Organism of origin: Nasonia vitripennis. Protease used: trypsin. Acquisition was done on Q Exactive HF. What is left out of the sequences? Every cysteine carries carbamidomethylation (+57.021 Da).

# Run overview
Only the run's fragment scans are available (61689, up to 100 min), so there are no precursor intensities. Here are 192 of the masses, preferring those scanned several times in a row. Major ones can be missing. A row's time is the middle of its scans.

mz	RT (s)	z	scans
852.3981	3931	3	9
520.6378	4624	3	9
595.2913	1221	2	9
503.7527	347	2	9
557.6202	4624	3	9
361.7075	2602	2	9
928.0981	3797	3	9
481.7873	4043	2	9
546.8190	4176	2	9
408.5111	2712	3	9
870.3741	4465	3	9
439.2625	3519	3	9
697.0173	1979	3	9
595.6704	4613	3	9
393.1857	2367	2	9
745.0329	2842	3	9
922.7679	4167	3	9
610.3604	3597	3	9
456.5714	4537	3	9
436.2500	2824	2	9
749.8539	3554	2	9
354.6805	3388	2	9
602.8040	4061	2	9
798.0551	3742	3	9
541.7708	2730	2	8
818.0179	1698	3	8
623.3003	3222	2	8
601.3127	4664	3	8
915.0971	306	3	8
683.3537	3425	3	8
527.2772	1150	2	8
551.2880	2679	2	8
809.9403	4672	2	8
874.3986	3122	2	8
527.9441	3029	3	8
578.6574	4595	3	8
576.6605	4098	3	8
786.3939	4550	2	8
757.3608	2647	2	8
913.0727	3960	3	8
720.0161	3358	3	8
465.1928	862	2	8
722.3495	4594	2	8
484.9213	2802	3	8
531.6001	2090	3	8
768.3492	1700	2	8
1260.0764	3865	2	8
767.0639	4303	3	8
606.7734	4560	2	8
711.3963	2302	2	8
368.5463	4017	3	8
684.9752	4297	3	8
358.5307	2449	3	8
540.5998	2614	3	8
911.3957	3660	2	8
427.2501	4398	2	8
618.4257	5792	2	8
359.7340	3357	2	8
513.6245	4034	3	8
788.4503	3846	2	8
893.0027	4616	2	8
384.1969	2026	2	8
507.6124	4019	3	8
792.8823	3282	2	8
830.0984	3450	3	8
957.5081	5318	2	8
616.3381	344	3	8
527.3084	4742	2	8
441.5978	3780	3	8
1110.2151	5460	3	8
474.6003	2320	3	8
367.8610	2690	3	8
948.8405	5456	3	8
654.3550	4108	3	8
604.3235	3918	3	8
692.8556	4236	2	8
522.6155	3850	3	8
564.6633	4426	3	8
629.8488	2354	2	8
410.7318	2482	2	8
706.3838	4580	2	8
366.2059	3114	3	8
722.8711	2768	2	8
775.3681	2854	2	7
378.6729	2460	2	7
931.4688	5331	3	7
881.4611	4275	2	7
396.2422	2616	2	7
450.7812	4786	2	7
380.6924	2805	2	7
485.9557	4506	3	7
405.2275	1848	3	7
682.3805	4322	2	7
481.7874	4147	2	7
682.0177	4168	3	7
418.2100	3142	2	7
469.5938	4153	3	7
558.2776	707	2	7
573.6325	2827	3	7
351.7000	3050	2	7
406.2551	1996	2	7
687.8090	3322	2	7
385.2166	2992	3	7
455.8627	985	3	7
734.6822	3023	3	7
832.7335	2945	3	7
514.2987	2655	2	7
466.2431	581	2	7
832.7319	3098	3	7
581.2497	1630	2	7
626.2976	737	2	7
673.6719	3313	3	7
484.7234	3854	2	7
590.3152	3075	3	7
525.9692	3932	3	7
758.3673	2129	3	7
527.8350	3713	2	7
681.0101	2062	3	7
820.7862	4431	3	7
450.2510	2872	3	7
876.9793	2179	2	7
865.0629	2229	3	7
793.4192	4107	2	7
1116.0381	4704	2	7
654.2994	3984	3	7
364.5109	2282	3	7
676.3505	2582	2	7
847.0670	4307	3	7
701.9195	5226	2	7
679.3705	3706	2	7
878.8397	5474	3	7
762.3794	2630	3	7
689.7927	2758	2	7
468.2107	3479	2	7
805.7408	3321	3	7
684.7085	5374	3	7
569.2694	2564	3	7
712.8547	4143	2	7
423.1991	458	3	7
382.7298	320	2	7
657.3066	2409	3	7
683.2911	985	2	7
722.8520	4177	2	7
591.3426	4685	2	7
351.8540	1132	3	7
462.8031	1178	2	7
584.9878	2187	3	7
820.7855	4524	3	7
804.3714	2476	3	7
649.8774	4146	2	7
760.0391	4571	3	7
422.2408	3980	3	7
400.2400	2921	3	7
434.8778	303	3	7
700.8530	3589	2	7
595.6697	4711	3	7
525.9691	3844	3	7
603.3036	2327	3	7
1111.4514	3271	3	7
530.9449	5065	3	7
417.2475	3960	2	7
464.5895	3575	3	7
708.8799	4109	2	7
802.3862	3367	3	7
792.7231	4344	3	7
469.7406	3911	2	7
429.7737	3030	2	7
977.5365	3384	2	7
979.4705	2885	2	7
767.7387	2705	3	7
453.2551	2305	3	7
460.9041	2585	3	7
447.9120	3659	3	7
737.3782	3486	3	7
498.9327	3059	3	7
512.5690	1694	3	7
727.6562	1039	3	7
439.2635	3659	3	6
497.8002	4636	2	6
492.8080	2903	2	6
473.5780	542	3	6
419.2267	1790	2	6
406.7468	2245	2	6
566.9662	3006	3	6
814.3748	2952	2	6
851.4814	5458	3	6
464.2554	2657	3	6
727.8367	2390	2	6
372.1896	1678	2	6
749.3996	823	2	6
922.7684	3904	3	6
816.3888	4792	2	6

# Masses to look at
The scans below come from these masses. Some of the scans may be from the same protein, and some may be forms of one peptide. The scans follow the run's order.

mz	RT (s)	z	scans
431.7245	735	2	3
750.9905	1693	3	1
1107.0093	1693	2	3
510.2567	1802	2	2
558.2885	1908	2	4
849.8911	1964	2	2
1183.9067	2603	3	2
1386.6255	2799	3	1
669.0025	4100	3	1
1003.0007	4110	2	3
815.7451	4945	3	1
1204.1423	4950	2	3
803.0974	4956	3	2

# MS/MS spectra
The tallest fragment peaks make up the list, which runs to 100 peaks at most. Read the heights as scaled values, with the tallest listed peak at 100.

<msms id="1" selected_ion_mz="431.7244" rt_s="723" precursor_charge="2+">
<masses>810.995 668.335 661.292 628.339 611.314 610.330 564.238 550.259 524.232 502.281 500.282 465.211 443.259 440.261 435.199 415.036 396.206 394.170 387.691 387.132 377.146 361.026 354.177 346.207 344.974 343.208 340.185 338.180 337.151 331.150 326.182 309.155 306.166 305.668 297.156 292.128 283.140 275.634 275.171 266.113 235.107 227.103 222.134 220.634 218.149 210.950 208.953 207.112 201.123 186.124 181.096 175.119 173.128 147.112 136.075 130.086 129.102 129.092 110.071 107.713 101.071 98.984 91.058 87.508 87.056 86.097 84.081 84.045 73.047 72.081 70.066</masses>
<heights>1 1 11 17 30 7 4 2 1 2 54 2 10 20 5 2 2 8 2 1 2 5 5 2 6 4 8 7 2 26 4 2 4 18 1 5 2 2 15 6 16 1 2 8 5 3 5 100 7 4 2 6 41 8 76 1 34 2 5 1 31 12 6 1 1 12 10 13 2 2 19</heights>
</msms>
Peak labels: 147.112 [y1 +K] | 218.149 [y2 +A] | 275.171 [y3 +G] | 346.207 [y4 +A] | 443.259 [y5 +P] | 222.134 [y5²⁺] | 500.282 [y6 +G] | 628.339 [y7 +Q] | 396.206 [y8²⁺ +Y] | 235.107 [b2 +AY] | 129.102 [y1-H2O] | 130.086 [y1-NH3] | 201.123 [y2-NH3] | 611.314 [y7-NH3] | 387.691 [y8-NH3²⁺] | 207.112 [a2] | 283.140 [int QGP] | 292.128 [int YQ] | 297.156 [int PAGA] | 354.177 [int QGPA] | 70.066 [imm(P)] | 84.045 [imm(Q-NH3)] | 84.081 [imm(K-NH3)] | 101.071 [imm(Q)] | 136.075 [imm(Y)]
Peptide: AYQGPAGAK
Match confidence: confident, 99%
Close rivals: -
Protein: Uncharacterized protein (100118785, A0A7M7G1N3)

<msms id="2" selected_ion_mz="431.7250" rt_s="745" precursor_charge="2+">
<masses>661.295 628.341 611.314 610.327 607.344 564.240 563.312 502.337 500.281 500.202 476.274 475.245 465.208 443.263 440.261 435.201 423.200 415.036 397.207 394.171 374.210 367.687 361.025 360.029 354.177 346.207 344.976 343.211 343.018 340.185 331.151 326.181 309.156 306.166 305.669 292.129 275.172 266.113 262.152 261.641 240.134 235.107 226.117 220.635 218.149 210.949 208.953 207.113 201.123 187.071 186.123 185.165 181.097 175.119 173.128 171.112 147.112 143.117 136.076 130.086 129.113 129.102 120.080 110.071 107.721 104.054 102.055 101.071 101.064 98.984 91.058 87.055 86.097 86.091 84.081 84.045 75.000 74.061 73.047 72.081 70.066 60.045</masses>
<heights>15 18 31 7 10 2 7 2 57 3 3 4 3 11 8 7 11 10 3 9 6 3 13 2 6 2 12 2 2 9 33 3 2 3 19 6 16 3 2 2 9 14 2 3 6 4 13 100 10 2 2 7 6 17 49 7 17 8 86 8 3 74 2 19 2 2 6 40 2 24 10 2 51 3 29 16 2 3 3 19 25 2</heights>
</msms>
Same precursor as scan 1 and at about the same time. Recurring here: scan 1's b2, y1, y2, y3, y4, y5, y6 and y7.
Peak labels: 147.112 [y1 +K] | 218.149 [y2 +A] | 275.172 [y3 +G] | 346.207 [y4 +A] | 443.263 [y5 +P] | 500.281 [y6 +G] | 628.341 [y7 +Q] | 235.107 [b2 +AY] | 129.102 [y1-H2O] | 130.086 [y1-NH3] | 201.123 [y2-NH3] | 611.314 [y7-NH3] | 306.166 [y7-NH3²⁺] | 207.113 [a2] | 226.117 [int GPA] | 354.177 [int QGPA] | 70.066 [imm(P)] | 84.045 [imm(Q-NH3)] | 84.081 [imm(K-NH3)] | 101.071 [imm(Q)] | 136.076 [imm(Y)]
Peptide: AYQGPAGAK
Match confidence: confident, 99%
Close rivals: -
Protein: Uncharacterized protein (100118785, A0A7M7G1N3)

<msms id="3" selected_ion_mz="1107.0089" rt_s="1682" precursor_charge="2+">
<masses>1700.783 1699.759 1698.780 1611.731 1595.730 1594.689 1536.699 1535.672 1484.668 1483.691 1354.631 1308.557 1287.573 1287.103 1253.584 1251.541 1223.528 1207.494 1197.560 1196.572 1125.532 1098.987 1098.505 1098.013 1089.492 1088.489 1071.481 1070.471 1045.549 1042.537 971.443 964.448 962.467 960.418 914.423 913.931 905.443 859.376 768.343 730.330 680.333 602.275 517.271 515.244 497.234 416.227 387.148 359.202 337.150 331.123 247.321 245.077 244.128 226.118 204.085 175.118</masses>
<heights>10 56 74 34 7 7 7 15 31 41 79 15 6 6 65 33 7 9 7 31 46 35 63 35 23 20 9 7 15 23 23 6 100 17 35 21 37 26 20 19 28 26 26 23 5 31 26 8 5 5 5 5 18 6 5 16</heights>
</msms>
Peak labels: 175.118 [y1 +R] | 359.202 [y3 +PS] | 416.227 [y4 +G] | 517.271 [y5 +T] | 680.333 [y6 +Y] | 905.443 [y8 +PQ] | 962.467 [y9 +G] | 1125.532 [y10 +Y] | 1196.572 [y11 +A] | 1253.584 [y12 +G] | 1354.631 [y13 +T] | 1611.731 [y15 +QE] | 1698.780 [y16 +S] | 913.931 [y17²⁺ +K] | 971.443 [y18²⁺ +D] | 1071.481 [y20²⁺ +AE] | 387.148 [b4] | 515.244 [b5 +K] | 602.275 [b6 +S] | 730.330 [b7 +Q] | 859.376 [b8 +E] | 960.418 [b9 +T] | 1088.489 [b11 +GA] | 1251.541 [b12 +Y] | 1308.557 [b13 +G] | 1594.689 [y15-NH3] | 497.234 [b5-H2O] | 1070.471 [b11-H2O] | 244.128 [a3] | 226.118 [int PQ] | 245.077 [int ED] | 1089.492 [b11 M+1]
Peptide: AAEDKSQETGAYGPQYTGPSR
Match confidence: confident, 99%
Close rivals: -
Protein: Uncharacterized protein (100118785, A0A7M7G1N3)

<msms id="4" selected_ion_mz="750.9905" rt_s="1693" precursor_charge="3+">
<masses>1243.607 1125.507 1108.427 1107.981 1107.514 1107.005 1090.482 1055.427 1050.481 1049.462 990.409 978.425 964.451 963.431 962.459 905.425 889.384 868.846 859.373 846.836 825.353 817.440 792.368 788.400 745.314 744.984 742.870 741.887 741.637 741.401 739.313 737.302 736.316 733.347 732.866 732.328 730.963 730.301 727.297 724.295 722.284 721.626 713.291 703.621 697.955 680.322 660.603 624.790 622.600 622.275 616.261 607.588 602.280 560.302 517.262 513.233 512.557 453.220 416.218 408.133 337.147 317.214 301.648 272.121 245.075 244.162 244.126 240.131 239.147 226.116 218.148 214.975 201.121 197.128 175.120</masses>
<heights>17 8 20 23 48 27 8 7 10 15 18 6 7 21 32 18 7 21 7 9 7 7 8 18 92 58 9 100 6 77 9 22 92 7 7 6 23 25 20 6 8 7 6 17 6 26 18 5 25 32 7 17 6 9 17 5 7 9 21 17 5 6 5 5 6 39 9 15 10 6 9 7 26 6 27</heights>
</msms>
Peak labels: 175.120 [y1 +R] | 416.218 [y4 +GPS] | 517.262 [y5 +T] | 680.322 [y6 +Y] | 905.425 [y8 +PQ] | 453.220 [y8²⁺] | 962.459 [y9 +G] | 1125.507 [y10 +Y] | 825.353 [y15²⁺] | 868.846 [y16²⁺ +S] | 990.409 [y18²⁺ +DK] | 1090.482 [y20²⁺ +AE] | 272.121 [b3 +AAE] | 602.280 [b6 +DKS] | 301.648 [b6²⁺] | 722.284 [b14²⁺] | 1107.514 [y10-H2O] | 1108.427 [b11-H2O] | 713.291 [b14-H2O²⁺] | 244.126 [a3] | 744.984 [parent-H2O³⁺] | 745.314 [parent-NH3³⁺]
Peptide: AAEDKSQETGAYGPQYTGPSR + a calcium ion in place of two protons (+37.947 Da) (site open)
Match confidence: possible, 40%
Close rivals: -
Protein: Uncharacterized protein (100118785, A0A7M7G1N3), if the peptide is right

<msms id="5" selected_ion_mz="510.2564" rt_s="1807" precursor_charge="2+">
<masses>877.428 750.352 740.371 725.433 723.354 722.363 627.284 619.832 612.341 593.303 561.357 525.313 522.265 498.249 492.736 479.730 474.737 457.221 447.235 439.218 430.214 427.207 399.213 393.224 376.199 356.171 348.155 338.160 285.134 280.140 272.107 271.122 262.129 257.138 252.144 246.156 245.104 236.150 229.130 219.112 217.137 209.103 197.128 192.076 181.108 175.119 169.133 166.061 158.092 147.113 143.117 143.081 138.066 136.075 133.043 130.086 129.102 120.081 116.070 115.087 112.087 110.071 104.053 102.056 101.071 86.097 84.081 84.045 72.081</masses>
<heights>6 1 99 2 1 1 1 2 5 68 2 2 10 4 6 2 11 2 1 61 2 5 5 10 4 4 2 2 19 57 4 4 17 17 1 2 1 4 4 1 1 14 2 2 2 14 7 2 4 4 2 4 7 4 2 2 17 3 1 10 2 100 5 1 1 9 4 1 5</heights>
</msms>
Peak labels: 175.119 [y1 +R] | 246.156 [y2 +A] | 393.224 [y3 +F] | 522.265 [y4 +E] | 593.303 [y5 +A] | 740.371 [y6 +F] | 877.428 [y7 +H] | 439.218 [y7²⁺] | 474.737 [y8²⁺ +A] | 143.081 [b2 +AA] | 280.140 [b3 +H] | 427.207 [b4 +F] | 498.249 [b5 +A] | 627.284 [b6 +E] | 158.092 [y1-NH3] | 229.130 [y2-NH3] | 376.199 [y3-NH3] | 722.363 [y6-H2O] | 430.214 [y7-H2O²⁺] | 262.129 [b3-H2O] | 115.087 [a2] | 252.144 [a3] | 399.213 [a4] | 181.108 [int AH-CO] | 209.103 [int AH] | 219.112 [int FA] | 257.138 [int HF-CO] | 285.134 [int HF] | 348.155 [int FAE] | 356.171 [int AHF] | 84.045 [imm(E-H2O)] | 102.056 [imm(E)] | 110.071 [imm(H)] | 112.087 [imm(R-NH3)] | 120.081 [imm(F)]
Peptide: AAHFAEFAR
Match confidence: confident, 99%
Close rivals: -
Protein: Uncharacterized protein (100118785, A0A7M7G1N3)

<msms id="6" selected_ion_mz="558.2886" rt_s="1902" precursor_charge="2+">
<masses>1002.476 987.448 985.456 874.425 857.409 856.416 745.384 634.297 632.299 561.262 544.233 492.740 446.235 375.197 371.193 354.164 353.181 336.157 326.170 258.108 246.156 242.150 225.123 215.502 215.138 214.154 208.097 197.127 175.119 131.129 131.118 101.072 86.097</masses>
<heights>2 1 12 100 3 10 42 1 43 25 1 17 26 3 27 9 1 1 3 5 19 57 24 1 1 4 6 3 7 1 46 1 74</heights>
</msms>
Peak labels: 175.119 [y1 +R] | 246.156 [y2 +A] | 375.197 [y3 +E] | 446.235 [y4 +A] | 561.262 [y5 +D] | 632.299 [y6 +A] | 745.384 [y7 +L] | 874.425 [y8 +E] | 1002.476 [y9 +Q] | 242.150 [b2 +LQ] | 371.193 [b3 +E] | 544.233 [y5-NH3] | 856.416 [y8-H2O] | 985.456 [y9-NH3] | 492.740 [y9-H2O²⁺] | 225.123 [b2-NH3] | 353.181 [b3-H2O] | 354.164 [b3-NH3] | 214.154 [a2] | 258.108 [int QE] | 86.097 [imm(L/I)] | 101.072 [imm(Q)]
Peptide: LQELADAEAR
Match confidence: confident, 99%
Close rivals: -
Protein: Uncharacterized protein (100118785, A0A7M7G1N3)

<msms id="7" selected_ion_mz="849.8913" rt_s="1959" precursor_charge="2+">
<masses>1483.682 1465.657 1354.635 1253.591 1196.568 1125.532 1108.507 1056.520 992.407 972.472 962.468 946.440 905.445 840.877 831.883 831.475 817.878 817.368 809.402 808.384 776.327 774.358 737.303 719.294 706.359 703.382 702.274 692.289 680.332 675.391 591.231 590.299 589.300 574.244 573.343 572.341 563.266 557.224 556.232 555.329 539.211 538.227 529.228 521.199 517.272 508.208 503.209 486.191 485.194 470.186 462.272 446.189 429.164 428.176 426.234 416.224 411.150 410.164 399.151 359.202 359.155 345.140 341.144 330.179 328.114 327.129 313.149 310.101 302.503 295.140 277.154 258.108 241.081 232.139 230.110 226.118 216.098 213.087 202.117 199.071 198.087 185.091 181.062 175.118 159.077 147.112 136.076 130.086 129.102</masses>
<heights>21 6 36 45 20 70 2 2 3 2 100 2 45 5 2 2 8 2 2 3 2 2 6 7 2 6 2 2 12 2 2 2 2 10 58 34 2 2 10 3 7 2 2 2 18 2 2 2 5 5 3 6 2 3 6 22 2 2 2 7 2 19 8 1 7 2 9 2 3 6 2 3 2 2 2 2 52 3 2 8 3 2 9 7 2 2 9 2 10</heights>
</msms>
Relative to scan 3, the neutral mass is about 514.24 Da lighter. Recurring here: scan 3's y5, y6, y8, y9, y10, y11, y12 and y13. Shifted by that mass: scan 3's b7 to 216.098 (b2 here), b8 to 345.140 (b3 here), b9 to 446.189 (b4 here), b11 to 574.244 (b6 here), b12 to 737.303 (b7 here).
Peak labels: 175.118 [y1 +R] | 359.202 [y3 +PS] | 416.224 [y4 +G] | 517.272 [y5 +T] | 680.332 [y6 +Y] | 905.445 [y8 +PQ] | 962.468 [y9 +G] | 1125.532 [y10 +Y] | 563.266 [y10²⁺] | 1196.568 [y11 +A] | 1253.591 [y12 +G] | 1354.635 [y13 +T] | 1483.682 [y14 +E] | 216.098 [b2 +SQ] | 345.140 [b3 +E] | 446.189 [b4 +T] | 503.209 [b5 +G] | 574.244 [b6 +A] | 737.303 [b7 +Y] | 1108.507 [y10-NH3] | 1465.657 [y14-H2O] | 198.087 [b2-H2O] | 199.071 [b2-NH3] | 327.129 [b3-H2O] | 328.114 [b3-NH3] | 428.176 [b4-H2O] | 429.164 [b4-NH3] | 485.194 [b5-H2O] | 556.232 [b6-H2O] | 557.224 [b6-NH3] | 719.294 [b7-H2O] | 776.327 [b8-H2O] | 840.877 [parent-H2O²⁺] | 159.077 [int TG] | 185.091 [int PS] | 226.118 [int PQ] | 258.108 [int QE] | 341.144 [int QET-H2O] | 359.155 [int QET] | 136.076 [imm(Y)]
Peptide: SQETGAYGPQYTGPSR
Match confidence: confident, 99%
Close rivals: -
Protein: Uncharacterized protein (100118785, A0A7M7G1N3)

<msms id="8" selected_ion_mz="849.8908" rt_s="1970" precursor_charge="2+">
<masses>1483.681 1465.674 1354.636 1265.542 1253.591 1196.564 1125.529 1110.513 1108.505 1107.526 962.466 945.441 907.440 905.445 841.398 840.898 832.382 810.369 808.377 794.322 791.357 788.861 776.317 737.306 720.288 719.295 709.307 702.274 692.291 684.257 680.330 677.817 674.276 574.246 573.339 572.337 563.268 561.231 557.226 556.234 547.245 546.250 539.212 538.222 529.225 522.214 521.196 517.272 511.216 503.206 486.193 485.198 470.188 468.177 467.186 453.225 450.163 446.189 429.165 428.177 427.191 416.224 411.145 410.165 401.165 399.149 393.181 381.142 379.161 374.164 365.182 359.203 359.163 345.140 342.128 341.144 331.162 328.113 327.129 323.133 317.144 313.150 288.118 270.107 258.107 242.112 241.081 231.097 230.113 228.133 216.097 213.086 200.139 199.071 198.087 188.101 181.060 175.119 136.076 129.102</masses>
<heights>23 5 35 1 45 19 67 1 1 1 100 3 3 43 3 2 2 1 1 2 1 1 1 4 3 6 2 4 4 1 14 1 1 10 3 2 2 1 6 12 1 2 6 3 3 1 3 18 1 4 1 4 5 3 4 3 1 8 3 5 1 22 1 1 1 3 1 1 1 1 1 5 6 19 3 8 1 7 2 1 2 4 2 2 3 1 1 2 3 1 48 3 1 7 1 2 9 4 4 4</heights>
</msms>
The same precursor as scan 7 and at about the same time. The peaks in common include scan 7's y8, y9, y10, y10²⁺, y11, y12, y13 and y14.
Peak labels: 175.119 [y1 +R] | 359.203 [y3 +PS] | 416.224 [y4 +G] | 517.272 [y5 +T] | 680.330 [y6 +Y] | 905.445 [y8 +PQ] | 453.225 [y8²⁺] | 962.466 [y9 +G] | 1125.529 [y10 +Y] | 563.268 [y10²⁺] | 1196.564 [y11 +A] | 1253.591 [y12 +G] | 1354.636 [y13 +T] | 677.817 [y13²⁺] | 1483.681 [y14 +E] | 216.097 [b2 +SQ] | 345.140 [b3 +E] | 446.189 [b4 +T] | 503.206 [b5 +G] | 574.246 [b6 +A] | 737.306 [b7 +Y] | 794.322 [b8 +G] | 945.441 [y9-NH3] | 1107.526 [y10-H2O] | 1108.505 [y10-NH3] | 1465.674 [y14-H2O] | 198.087 [b2-H2O] | 199.071 [b2-NH3] | 327.129 [b3-H2O] | 328.113 [b3-NH3] | 428.177 [b4-H2O] | 429.165 [b4-NH3] | 485.198 [b5-H2O] | 556.234 [b6-H2O] | 719.295 [b7-H2O] | 720.288 [b7-NH3] | 776.317 [b8-H2O] | 1265.542 [b12-H2O] | 188.101 [a2] | 317.144 [a3] | 546.250 [a6] | 213.086 [int ET-H2O] | 230.113 [int TGA] | 231.097 [int ET] | 242.112 [int GPS] | 258.107 [int QE] | 270.107 [int ETG-H2O] | 288.118 [int ETG] | 136.076 [imm(Y)]
Peptide: SQETGAYGPQYTGPSR
Match confidence: confident, 99%
Close rivals: -
Protein: Uncharacterized protein (100118785, A0A7M7G1N3)

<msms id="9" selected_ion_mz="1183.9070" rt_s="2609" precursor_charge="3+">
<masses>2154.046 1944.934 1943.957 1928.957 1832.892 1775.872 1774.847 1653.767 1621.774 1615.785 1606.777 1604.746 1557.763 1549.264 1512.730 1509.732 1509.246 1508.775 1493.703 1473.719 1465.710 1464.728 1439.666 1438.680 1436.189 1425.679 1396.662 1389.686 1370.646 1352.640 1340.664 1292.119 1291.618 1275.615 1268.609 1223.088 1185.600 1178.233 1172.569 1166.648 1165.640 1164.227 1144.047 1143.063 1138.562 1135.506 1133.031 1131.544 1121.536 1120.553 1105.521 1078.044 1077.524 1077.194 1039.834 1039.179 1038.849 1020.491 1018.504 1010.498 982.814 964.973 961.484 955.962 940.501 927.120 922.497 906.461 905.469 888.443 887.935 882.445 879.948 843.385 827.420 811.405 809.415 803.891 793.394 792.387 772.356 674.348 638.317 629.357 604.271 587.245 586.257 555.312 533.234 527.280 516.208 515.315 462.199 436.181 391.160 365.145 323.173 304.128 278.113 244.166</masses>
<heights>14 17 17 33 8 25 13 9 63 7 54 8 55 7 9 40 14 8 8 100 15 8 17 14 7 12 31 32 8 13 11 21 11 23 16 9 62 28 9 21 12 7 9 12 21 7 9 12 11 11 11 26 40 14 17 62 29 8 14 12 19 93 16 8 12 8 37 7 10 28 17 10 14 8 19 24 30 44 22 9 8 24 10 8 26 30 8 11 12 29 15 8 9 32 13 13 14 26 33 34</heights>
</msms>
Peak labels: 244.166 [y2 +PK] | 527.280 [y5 +GPE] | 674.348 [y6 +F] | 811.405 [y7 +H] | 882.445 [y8 +A] | 1010.498 [y9 +Q] | 1138.562 [y10 +Q] | 1275.615 [y11 +H] | 638.317 [y11²⁺] | 1438.680 [y12 +Y] | 1509.732 [y13 +A] | 1606.777 [y14 +P] | 803.891 [y14²⁺] | 1774.847 [y16 +PA] | 887.935 [y16²⁺] | 1928.957 [y18 +PG] | 964.973 [y18²⁺] | 2154.046 [y20 +PQ] | 1077.524 [y20²⁺] | 1223.088 [y22²⁺ +YQ] | 1291.618 [y23²⁺ +H] | 1389.686 [y25²⁺ +PV] | 1473.719 [y27²⁺ +PA] | 1509.246 [y28²⁺ +A] | 1557.763 [y29²⁺ +P] | 436.181 [b4] | 533.234 [b5 +P] | 604.271 [b6 +A] | 772.356 [b8 +PA] | 1268.609 [b12] | 1396.662 [b13 +Q] | 1493.703 [b14 +P] | 1621.774 [b15 +Q] | 1775.872 [b17 +PG] | 1943.957 [b19 +PA] | 1653.767 [b31²⁺] | 793.394 [y7-H2O] | 1120.553 [y10-H2O] | 1121.536 [y10-NH3] | 955.962 [y18-H2O²⁺] | 1020.491 [y19-NH3²⁺] | 1133.031 [y21-NH3²⁺] | 1464.728 [y27-H2O²⁺] | 1549.264 [y29-NH3²⁺] | 304.128 [b3-H2O] | 516.208 [b5-NH3] | 586.257 [b6-H2O] | 587.245 [b6-NH3] | 1604.746 [b15-NH3] | 1465.710 [a14] | 1178.233 [parent-NH3³⁺] | 278.113 [int YN] | 323.173 [int PQP] | 365.145 [int SYN] | 462.199 [int SYNP] | 888.443 [y16²⁺ M+1] | 1292.119 [y23²⁺ M+1]
Peptide: ASYNPAPAPVHYQPQPGPAPAYHQQAHFGPEPK
Match confidence: confident, 99%
Close rivals: -
Protein: Uncharacterized protein (100118785, A0A7M7G1N3)

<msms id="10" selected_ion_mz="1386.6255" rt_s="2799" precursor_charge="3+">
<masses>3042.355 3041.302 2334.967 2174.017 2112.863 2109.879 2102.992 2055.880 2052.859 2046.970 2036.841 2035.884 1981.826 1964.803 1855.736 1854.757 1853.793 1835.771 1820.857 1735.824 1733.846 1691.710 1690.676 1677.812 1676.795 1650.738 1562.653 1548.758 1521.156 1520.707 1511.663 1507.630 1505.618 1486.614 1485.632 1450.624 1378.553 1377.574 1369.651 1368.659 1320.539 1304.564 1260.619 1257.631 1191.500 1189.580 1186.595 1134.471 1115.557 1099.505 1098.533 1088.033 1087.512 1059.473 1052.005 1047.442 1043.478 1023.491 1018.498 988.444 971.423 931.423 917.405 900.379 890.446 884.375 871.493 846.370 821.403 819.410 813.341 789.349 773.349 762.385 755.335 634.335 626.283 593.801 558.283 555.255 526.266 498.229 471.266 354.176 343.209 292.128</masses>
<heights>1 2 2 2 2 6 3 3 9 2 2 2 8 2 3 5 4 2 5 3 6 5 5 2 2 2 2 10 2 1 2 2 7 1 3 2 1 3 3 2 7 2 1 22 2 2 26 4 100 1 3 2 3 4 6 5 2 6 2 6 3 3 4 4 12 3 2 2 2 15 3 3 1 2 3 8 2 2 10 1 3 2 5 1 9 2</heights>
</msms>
Peak labels: 343.209 [y3 +APR] | 471.266 [y4 +Q] | 634.335 [y5 +Y] | 762.385 [y6 +Q] | 819.410 [y7 +G] | 890.446 [y8 +A] | 1018.498 [y9 +Q] | 1115.557 [y10 +P] | 558.283 [y10²⁺] | 1186.595 [y11 +A] | 593.801 [y11²⁺] | 1257.631 [y12 +A] | 1548.758 [y14 +YQ] | 1676.795 [y15 +Q] | 1733.846 [y16 +G] | 1820.857 [y17 +S] | 1023.491 [y19²⁺ +PQ] | 2102.992 [y20 +G] | 1052.005 [y20²⁺] | 2174.017 [y21 +A] | 1087.512 [y21²⁺] | 526.266 [b4] | 755.335 [b7 +GGD] | 884.375 [b8 +E] | 1047.442 [b9 +Y] | 1134.471 [b10 +S] | 1191.500 [b11 +G] | 1320.539 [b12 +E] | 1377.574 [b13 +G] | 1505.618 [b14 +Q] | 1562.653 [b15 +G] | 1690.676 [b16 +Q] | 1981.826 [b18 +YQ] | 2052.859 [b19 +A] | 2109.879 [b20 +G] | 2334.967 [b22 +PQ] | 1098.533 [y10-NH3] | 1368.659 [y13-NH3] | 1043.478 [y20-NH3²⁺] | 1835.771 [b17-H2O] | 1964.803 [b18-NH3] | 1511.663 [b29-H2O²⁺] | 292.128 [int QY] | 354.176 [int QAGP] | 498.229 [int PQSGQ] | 1369.651 [y13-NH3 M+1] | 1677.812 [y15 M+1]
Peptide: AYKYGGDEYSGEGQGQYQAGPQSGQYQAAPQAGQYQAPR picked at isotope +3
Match confidence: confident, 99%
Close rivals: -
Protein: Uncharacterized protein (100118785, A0A7M7G1N3)

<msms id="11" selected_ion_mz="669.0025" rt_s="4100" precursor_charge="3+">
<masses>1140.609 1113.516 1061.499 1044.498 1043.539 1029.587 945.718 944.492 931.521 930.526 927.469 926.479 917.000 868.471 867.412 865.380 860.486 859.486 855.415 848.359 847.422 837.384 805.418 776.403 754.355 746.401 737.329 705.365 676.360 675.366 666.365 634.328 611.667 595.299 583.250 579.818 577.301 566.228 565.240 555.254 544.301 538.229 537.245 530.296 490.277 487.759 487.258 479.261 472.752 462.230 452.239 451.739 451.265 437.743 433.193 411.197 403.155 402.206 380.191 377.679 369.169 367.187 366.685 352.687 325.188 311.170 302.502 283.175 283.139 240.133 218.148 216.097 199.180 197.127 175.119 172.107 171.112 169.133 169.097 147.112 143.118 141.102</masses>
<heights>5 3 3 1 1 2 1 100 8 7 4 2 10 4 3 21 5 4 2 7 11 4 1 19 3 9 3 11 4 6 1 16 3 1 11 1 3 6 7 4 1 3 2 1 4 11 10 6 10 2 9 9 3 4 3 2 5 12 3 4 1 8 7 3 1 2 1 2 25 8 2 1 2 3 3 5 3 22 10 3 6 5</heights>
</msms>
Peak labels: 175.119 [y1 +R] | 490.277 [y4 +PFA] | 577.301 [y5 +S] | 634.328 [y6 +G] | 705.365 [y7 +A] | 776.403 [y8 +A] | 944.492 [y10 +PA] | 472.752 [y10²⁺] | 1140.609 [y12 +PV] | 216.097 [b2 +QS] | 583.250 [b5 +FGY] | 737.329 [b7 +PG] | 865.380 [b8 +Q] | 1061.499 [b10 +PV] | 380.191 [y8-NH3²⁺] | 926.479 [y10-H2O] | 927.469 [y10-NH3] | 403.155 [b4-NH3] | 565.240 [b5-H2O] | 566.228 [b5-NH3] | 848.359 [b8-NH3] | 555.254 [a5] | 837.384 [a8] | 141.102 [int PA-CO] | 169.097 [int PA] | 169.133 [int PV-CO] | 197.127 [int PV] | 240.133 [int PAA] | 283.139 [int PGQ] | 311.170 [int PAAA] | 325.188 [int QPV] | 479.261 [int PGQPV]
Peptide: QSFGYPGQPVPAAAGSPFAR
Match confidence: confident, 99%
Close rivals: -
Protein: Uncharacterized protein (100118785, A0A7M7G1N3)
Probable second peptide in the scan: AVPPIDATHAVAIASVEAAAK (3+, m/z 668.04): 147.112 [y1] | 171.112 [b2] | 218.148 [y2] | 675.366 [y7] | 746.401 [y8] | 859.486 [y9] | 930.526 [y10] | 1029.587 [y11]

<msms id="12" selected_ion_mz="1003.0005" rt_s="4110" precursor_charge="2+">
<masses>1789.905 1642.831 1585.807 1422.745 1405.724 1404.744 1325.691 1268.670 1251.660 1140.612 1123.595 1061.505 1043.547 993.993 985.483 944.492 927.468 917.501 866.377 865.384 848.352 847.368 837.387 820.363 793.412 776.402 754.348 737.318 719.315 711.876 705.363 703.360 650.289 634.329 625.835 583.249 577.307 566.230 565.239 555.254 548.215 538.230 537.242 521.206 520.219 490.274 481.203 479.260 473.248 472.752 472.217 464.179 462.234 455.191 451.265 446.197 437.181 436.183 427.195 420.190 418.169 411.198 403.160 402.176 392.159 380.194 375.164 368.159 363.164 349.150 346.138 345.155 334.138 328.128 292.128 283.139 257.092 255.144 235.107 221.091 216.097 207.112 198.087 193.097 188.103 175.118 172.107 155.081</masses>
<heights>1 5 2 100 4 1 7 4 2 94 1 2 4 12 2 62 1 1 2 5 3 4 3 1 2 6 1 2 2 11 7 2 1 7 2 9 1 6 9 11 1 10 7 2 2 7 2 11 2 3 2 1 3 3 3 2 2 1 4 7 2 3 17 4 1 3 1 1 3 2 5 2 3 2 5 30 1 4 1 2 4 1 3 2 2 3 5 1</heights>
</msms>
Same neutral mass as scan 11, at another charge and at about the same time. Shared peaks include scan 11's y4, y5, y6, y7, y8, y10, y10²⁺ and y12.
Peak labels: 175.118 [y1 +R] | 490.274 [y4 +PFA] | 577.307 [y5 +S] | 634.329 [y6 +G] | 705.363 [y7 +A] | 776.402 [y8 +A] | 944.492 [y10 +PA] | 472.752 [y10²⁺] | 1140.612 [y12 +PV] | 1268.670 [y13 +Q] | 1325.691 [y14 +G] | 1422.745 [y15 +P] | 711.876 [y15²⁺] | 1585.807 [y16 +Y] | 793.412 [y16²⁺] | 1642.831 [y17 +G] | 1789.905 [y18 +F] | 216.097 [b2 +QS] | 363.164 [b3 +F] | 420.190 [b4 +G] | 583.249 [b5 +Y] | 737.318 [b7 +PG] | 865.384 [b8 +Q] | 1061.505 [b10 +PV] | 473.248 [y4-NH3] | 927.468 [y10-NH3] | 1123.595 [y12-NH3] | 625.835 [y13-H2O²⁺] | 1404.744 [y15-H2O] | 1405.724 [y15-NH3] | 703.360 [y15-NH3²⁺] | 198.087 [b2-H2O] | 345.155 [b3-H2O] | 346.138 [b3-NH3] | 402.176 [b4-H2O] | 403.160 [b4-NH3] | 565.239 [b5-H2O] | 719.315 [b7-H2O] | 847.368 [b8-H2O] | 848.352 [b8-NH3] | 188.103 [a2] | 555.254 [a5] | 837.387 [a8] | 993.993 [parent-H2O²⁺] | 155.081 [int PG] | 193.097 [int GY-CO] | 207.112 [int SF-CO] | 221.091 [int GY] | 235.107 [int SF] | 283.139 [int PGQ] | 292.128 [int SFG] | 368.159 [int FGY] | 375.164 [int GYPG] | 380.194 [int PGQP] | 455.191 [int SFGY] | 479.260 [int PGQPV]
Peptide: QSFGYPGQPVPAAAGSPFAR
Match confidence: confident, 99%
Close rivals: -
Protein: Uncharacterized protein (100118785, A0A7M7G1N3)

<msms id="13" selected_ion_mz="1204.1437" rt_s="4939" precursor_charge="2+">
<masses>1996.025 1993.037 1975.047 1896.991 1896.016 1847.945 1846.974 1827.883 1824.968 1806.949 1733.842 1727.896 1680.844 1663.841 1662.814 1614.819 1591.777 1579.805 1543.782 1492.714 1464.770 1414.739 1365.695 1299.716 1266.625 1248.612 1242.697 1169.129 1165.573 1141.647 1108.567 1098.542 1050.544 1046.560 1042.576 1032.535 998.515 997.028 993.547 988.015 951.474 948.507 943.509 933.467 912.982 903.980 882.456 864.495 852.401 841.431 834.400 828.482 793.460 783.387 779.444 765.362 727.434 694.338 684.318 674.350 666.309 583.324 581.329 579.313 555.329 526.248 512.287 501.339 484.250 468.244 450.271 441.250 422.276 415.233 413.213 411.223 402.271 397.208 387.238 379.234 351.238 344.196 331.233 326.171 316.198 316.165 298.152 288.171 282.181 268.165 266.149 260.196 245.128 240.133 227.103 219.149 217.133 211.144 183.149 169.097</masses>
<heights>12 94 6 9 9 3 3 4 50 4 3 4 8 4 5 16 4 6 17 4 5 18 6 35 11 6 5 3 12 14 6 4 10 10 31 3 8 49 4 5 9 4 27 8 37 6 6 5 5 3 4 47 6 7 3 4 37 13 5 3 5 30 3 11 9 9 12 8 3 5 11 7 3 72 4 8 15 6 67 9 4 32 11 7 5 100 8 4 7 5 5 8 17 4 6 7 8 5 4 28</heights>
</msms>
Peak labels: 260.196 [y2 +LK] | 331.233 [y3 +A] | 402.271 [y4 +A] | 501.339 [y5 +V] | 727.434 [y7 +PE] | 828.482 [y8 +T] | 943.509 [y9 +D] | 1042.576 [y10 +V] | 1141.647 [y11 +V] | 1242.697 [y12 +T] | 1299.716 [y13 +G] | 1414.739 [y14 +D] | 1543.782 [y15 +E] | 1614.819 [y16 +A] | 1727.896 [y17 +L] | 1824.968 [y18 +P] | 912.982 [y18²⁺] | 948.507 [y19²⁺ +A] | 1993.037 [y20 +P] | 997.028 [y20²⁺] | 1046.560 [y21²⁺ +V] | 169.097 [b2 +AP] | 316.165 [b3 +F] | 415.233 [b4 +V] | 512.287 [b5 +P] | 583.324 [b6 +A] | 793.460 [b8 +PL] | 864.495 [b9 +A] | 993.547 [b10 +E] | 1108.567 [b11 +D] | 1266.625 [b13 +GT] | 1365.695 [b14 +V] | 1464.770 [b15 +V] | 1579.805 [b16 +D] | 1680.844 [b17 +T] | 1806.949 [y18-H2O] | 903.980 [y18-H2O²⁺] | 1975.047 [y20-H2O] | 988.015 [y20-H2O²⁺] | 298.152 [b3-H2O] | 288.171 [a3] | 387.238 [a4] | 555.329 [a6] | 183.149 [int PL-CO] | 211.144 [int PL] | 217.133 [int PF-CO] | 227.103 [int PE] | 245.128 [int PF] | 266.149 [int PAP] | 268.165 [int VPA] | 282.181 [int APL] | 326.171 [int PEV] | 344.196 [int PFV] | 379.234 [int PAPL] | 397.208 [int PEVA] | 411.223 [int PLAE] | 441.250 [int PFVP] | 450.271 [int PAPLA] | 468.244 [int PEVAA] | 526.248 [int PLAED] | 579.313 [int PAPLAE] | 581.329 [int PEVAAL]
Peptide: APFVPAPLAEDGTVVDTPEVAALK
Match confidence: confident, 99%
Close rivals: -
Protein: Uncharacterized protein (100118785, A0A7M7G1N3)

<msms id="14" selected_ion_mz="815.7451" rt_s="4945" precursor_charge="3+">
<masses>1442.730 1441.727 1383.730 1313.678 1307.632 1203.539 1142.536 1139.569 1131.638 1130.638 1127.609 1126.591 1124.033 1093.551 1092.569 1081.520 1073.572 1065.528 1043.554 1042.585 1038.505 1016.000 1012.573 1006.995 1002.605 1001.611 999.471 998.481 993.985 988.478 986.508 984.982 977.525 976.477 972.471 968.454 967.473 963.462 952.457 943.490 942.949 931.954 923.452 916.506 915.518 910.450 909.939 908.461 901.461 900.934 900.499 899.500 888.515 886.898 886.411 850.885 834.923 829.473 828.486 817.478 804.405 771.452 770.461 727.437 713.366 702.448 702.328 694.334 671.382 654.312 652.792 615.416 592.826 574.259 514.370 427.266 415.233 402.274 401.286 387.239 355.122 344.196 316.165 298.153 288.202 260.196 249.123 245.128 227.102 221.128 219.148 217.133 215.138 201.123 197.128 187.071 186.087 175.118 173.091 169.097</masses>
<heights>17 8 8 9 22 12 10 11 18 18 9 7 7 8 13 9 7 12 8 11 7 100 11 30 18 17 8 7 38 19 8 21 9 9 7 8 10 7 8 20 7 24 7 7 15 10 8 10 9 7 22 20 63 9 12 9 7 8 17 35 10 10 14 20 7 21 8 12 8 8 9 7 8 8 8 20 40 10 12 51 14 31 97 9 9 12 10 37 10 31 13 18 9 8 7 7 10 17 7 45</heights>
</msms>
Peak labels: 260.196 [y2 +LK] | 402.274 [y4 +AA] | 727.437 [y7 +PEV] | 828.486 [y8 +T] | 1042.585 [y10 +VD] | 931.954 [y18²⁺] | 967.473 [y19²⁺ +A] | 1016.000 [y20²⁺ +P] | 1065.528 [y21²⁺ +V] | 169.097 [b2 +AP] | 316.165 [b3 +F] | 415.233 [b4 +V] | 1203.539 [b12] | 1006.995 [y20-H2O²⁺] | 298.153 [b3-H2O] | 387.239 [a4] | 344.196 [int PFV]
Peptide: APFVPAPLAEDGTVVDTPEVAALK with a calcium ion in place of two protons (+37.947 Da) (unlocalised)
Match confidence: possible, 40%
Close rivals: -
Protein: Uncharacterized protein (100118785, A0A7M7G1N3), if the peptide is right

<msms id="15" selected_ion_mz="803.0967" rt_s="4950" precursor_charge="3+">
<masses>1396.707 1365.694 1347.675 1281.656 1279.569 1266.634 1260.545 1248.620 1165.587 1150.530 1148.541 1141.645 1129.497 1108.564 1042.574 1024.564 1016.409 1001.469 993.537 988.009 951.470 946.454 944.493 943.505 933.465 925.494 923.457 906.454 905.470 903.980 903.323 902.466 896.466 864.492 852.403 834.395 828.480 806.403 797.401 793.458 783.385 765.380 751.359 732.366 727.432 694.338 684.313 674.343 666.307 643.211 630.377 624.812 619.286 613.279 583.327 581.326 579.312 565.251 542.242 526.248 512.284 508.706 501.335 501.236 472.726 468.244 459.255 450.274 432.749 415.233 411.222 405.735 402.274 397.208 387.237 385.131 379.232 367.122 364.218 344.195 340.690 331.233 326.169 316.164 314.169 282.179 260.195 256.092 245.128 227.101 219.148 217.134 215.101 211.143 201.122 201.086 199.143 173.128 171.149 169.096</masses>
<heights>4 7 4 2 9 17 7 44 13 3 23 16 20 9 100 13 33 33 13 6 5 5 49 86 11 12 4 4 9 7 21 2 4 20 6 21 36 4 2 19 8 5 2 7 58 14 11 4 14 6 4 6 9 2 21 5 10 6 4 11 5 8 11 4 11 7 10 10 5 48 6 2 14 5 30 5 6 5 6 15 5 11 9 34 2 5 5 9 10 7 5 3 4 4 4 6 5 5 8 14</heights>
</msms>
The same neutral mass as scan 13, in a different charge state and at about the same time. Shared peaks include scan 13's y3, y4, y5, y7, y8, y9, y10 and y11.
Peak labels: 260.195 [y2 +LK] | 331.233 [y3 +A] | 402.274 [y4 +A] | 501.335 [y5 +V] | 630.377 [y6 +E] | 727.432 [y7 +P] | 364.218 [y7²⁺] | 828.480 [y8 +T] | 943.505 [y9 +D] | 1042.574 [y10 +V] | 1141.645 [y11 +V] | 169.096 [b2 +AP] | 316.164 [b3 +F] | 415.233 [b4 +V] | 512.284 [b5 +P] | 583.327 [b6 +A] | 793.458 [b8 +PL] | 864.492 [b9 +A] | 993.537 [b10 +E] | 1108.564 [b11 +D] | 1165.587 [b12 +G] | 1266.634 [b13 +T] | 1365.694 [b14 +V] | 405.735 [y8-H2O²⁺] | 925.494 [y9-H2O] | 1024.564 [y10-H2O] | 903.980 [y18-H2O²⁺] | 988.009 [y20-H2O²⁺] | 1248.620 [b13-H2O] | 387.237 [a4] | 171.149 [int VV-CO] | 173.128 [int TV-CO] | 199.143 [int VV] | 201.086 [int AE] | 201.122 [int TV] | 211.143 [int PL] | 215.101 [int VD] | 217.134 [int PF-CO] | 227.101 [int PE] | 245.128 [int PF] | 282.179 [int APL] | 314.169 [int LAE] | 326.169 [int PEV] | 344.195 [int PFV] | 379.232 [int PAPL] | 397.208 [int PEVA] | 411.222 [int PLAE] | 468.244 [int PEVAA] | 526.248 [int PLAED] | 579.312 [int PAPLAE] | 581.326 [int PEVAAL]
Peptide: APFVPAPLAEDGTVVDTPEVAALK
Match confidence: confident, 98%
Close rivals: -
Protein: Uncharacterized protein (100118785, A0A7M7G1N3)

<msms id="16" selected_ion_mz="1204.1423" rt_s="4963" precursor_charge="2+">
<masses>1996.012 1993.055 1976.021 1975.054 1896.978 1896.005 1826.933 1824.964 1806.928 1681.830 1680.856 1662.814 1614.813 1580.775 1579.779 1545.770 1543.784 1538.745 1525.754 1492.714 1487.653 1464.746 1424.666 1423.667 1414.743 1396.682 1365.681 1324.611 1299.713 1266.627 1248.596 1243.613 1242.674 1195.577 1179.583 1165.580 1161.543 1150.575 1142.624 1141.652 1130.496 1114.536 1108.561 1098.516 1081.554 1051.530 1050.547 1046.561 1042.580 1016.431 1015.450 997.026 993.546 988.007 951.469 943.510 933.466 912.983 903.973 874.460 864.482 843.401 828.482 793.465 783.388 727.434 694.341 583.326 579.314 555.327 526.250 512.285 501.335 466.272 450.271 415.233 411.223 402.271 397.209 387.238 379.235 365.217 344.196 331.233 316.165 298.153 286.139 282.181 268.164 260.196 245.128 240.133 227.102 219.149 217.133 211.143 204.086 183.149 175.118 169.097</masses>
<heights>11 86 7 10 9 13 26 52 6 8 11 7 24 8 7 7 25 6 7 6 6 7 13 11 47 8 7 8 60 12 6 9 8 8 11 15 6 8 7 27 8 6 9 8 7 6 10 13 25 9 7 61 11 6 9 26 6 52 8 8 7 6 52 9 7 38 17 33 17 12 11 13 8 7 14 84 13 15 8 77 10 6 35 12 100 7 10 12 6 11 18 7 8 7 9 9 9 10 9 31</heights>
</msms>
The same neutral mass as scan 15, at another charge and at about the same time. Recurring here: that scan's y3, y4, y5, y7, y8, y9, y10 and y11.
Peak labels: 260.196 [y2 +LK] | 331.233 [y3 +A] | 402.271 [y4 +A] | 501.335 [y5 +V] | 727.434 [y7 +PE] | 828.482 [y8 +T] | 943.510 [y9 +D] | 1042.580 [y10 +V] | 1141.652 [y11 +V] | 1242.674 [y12 +T] | 1299.713 [y13 +G] | 1414.743 [y14 +D] | 1543.784 [y15 +E] | 1614.813 [y16 +A] | 1824.964 [y18 +PL] | 912.983 [y18²⁺] | 1896.005 [y19 +A] | 1993.055 [y20 +P] | 997.026 [y20²⁺] | 1046.561 [y21²⁺ +V] | 169.097 [b2 +AP] | 316.165 [b3 +F] | 415.233 [b4 +V] | 512.285 [b5 +P] | 583.326 [b6 +A] | 793.465 [b8 +PL] | 864.482 [b9 +A] | 993.546 [b10 +E] | 1108.561 [b11 +D] | 1165.580 [b12 +G] | 1266.627 [b13 +T] | 1365.681 [b14 +V] | 1464.746 [b15 +V] | 1579.779 [b16 +D] | 1680.856 [b17 +T] | 1525.754 [y15-H2O] | 1806.928 [y18-H2O] | 903.973 [y18-H2O²⁺] | 1975.054 [y20-H2O] | 1976.021 [y20-NH3] | 988.007 [y20-H2O²⁺] | 298.153 [b3-H2O] | 1662.814 [b17-H2O] | 387.238 [a4] | 555.327 [a6] | 183.149 [int PL-CO] | 211.143 [int PL] | 217.133 [int PF-CO] | 227.102 [int PE] | 245.128 [int PF] | 268.164 [int VPA] | 282.181 [int APL] | 344.196 [int PFV] | 365.217 [int VPAP] | 379.235 [int PAPL] | 397.209 [int PEVA] | 411.223 [int PLAE] | 450.271 [int PAPLA] | 526.250 [int PLAED] | 579.314 [int PAPLAE] | 1580.775 [b16 M+1]
Peptide: APFVPAPLAEDGTVVDTPEVAALK
Match confidence: confident, 99%
Close rivals: -
Protein: Uncharacterized protein (100118785, A0A7M7G1N3)

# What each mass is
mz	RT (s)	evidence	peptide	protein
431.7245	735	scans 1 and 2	AYQGPAGAK	Uncharacterized protein (A0A7M7G1N3)
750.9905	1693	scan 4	AAEDKSQETGAYGPQYTGPSR + a calcium ion in place of two protons (+37.947 Da) (site open) (only a guess)	Uncharacterized protein (A0A7M7G1N3), if the peptide is right
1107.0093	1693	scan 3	AAEDKSQETGAYGPQYTGPSR	Uncharacterized protein (A0A7M7G1N3)
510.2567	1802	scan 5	AAHFAEFAR	Uncharacterized protein (A0A7M7G1N3)
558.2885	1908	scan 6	LQELADAEAR	Uncharacterized protein (A0A7M7G1N3)
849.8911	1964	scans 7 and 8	SQETGAYGPQYTGPSR	Uncharacterized protein (A0A7M7G1N3)
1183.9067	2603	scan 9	ASYNPAPAPVHYQPQPGPAPAYHQQAHFGPEPK	Uncharacterized protein (A0A7M7G1N3)
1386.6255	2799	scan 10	AYKYGGDEYSGEGQGQYQAGPQSGQYQAAPQAGQYQAPR picked at isotope +3	Uncharacterized protein (A0A7M7G1N3)
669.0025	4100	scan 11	QSFGYPGQPVPAAAGSPFAR	Uncharacterized protein (A0A7M7G1N3)
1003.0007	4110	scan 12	QSFGYPGQPVPAAAGSPFAR	Uncharacterized protein (A0A7M7G1N3)
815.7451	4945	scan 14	APFVPAPLAEDGTVVDTPEVAALK, carrying a calcium ion in place of two protons (+37.947 Da) at an undetermined site (only a guess)	Uncharacterized protein (A0A7M7G1N3), if the peptide is right
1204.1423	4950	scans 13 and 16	APFVPAPLAEDGTVVDTPEVAALK	Uncharacterized protein (A0A7M7G1N3)
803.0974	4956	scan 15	APFVPAPLAEDGTVVDTPEVAALK	Uncharacterized protein (A0A7M7G1N3)

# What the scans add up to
- Scans 1, 2, 3, 5, 6, 7, 8, 9, 10, 11, 12, 13, 15 and 16: 9 peptides of Uncharacterized protein (100118785, A0A7M7G1N3). These scans cover residues 55-63, 68-174 and 178-226 of its 277 residues. Scans 4 and 14 may belong here too.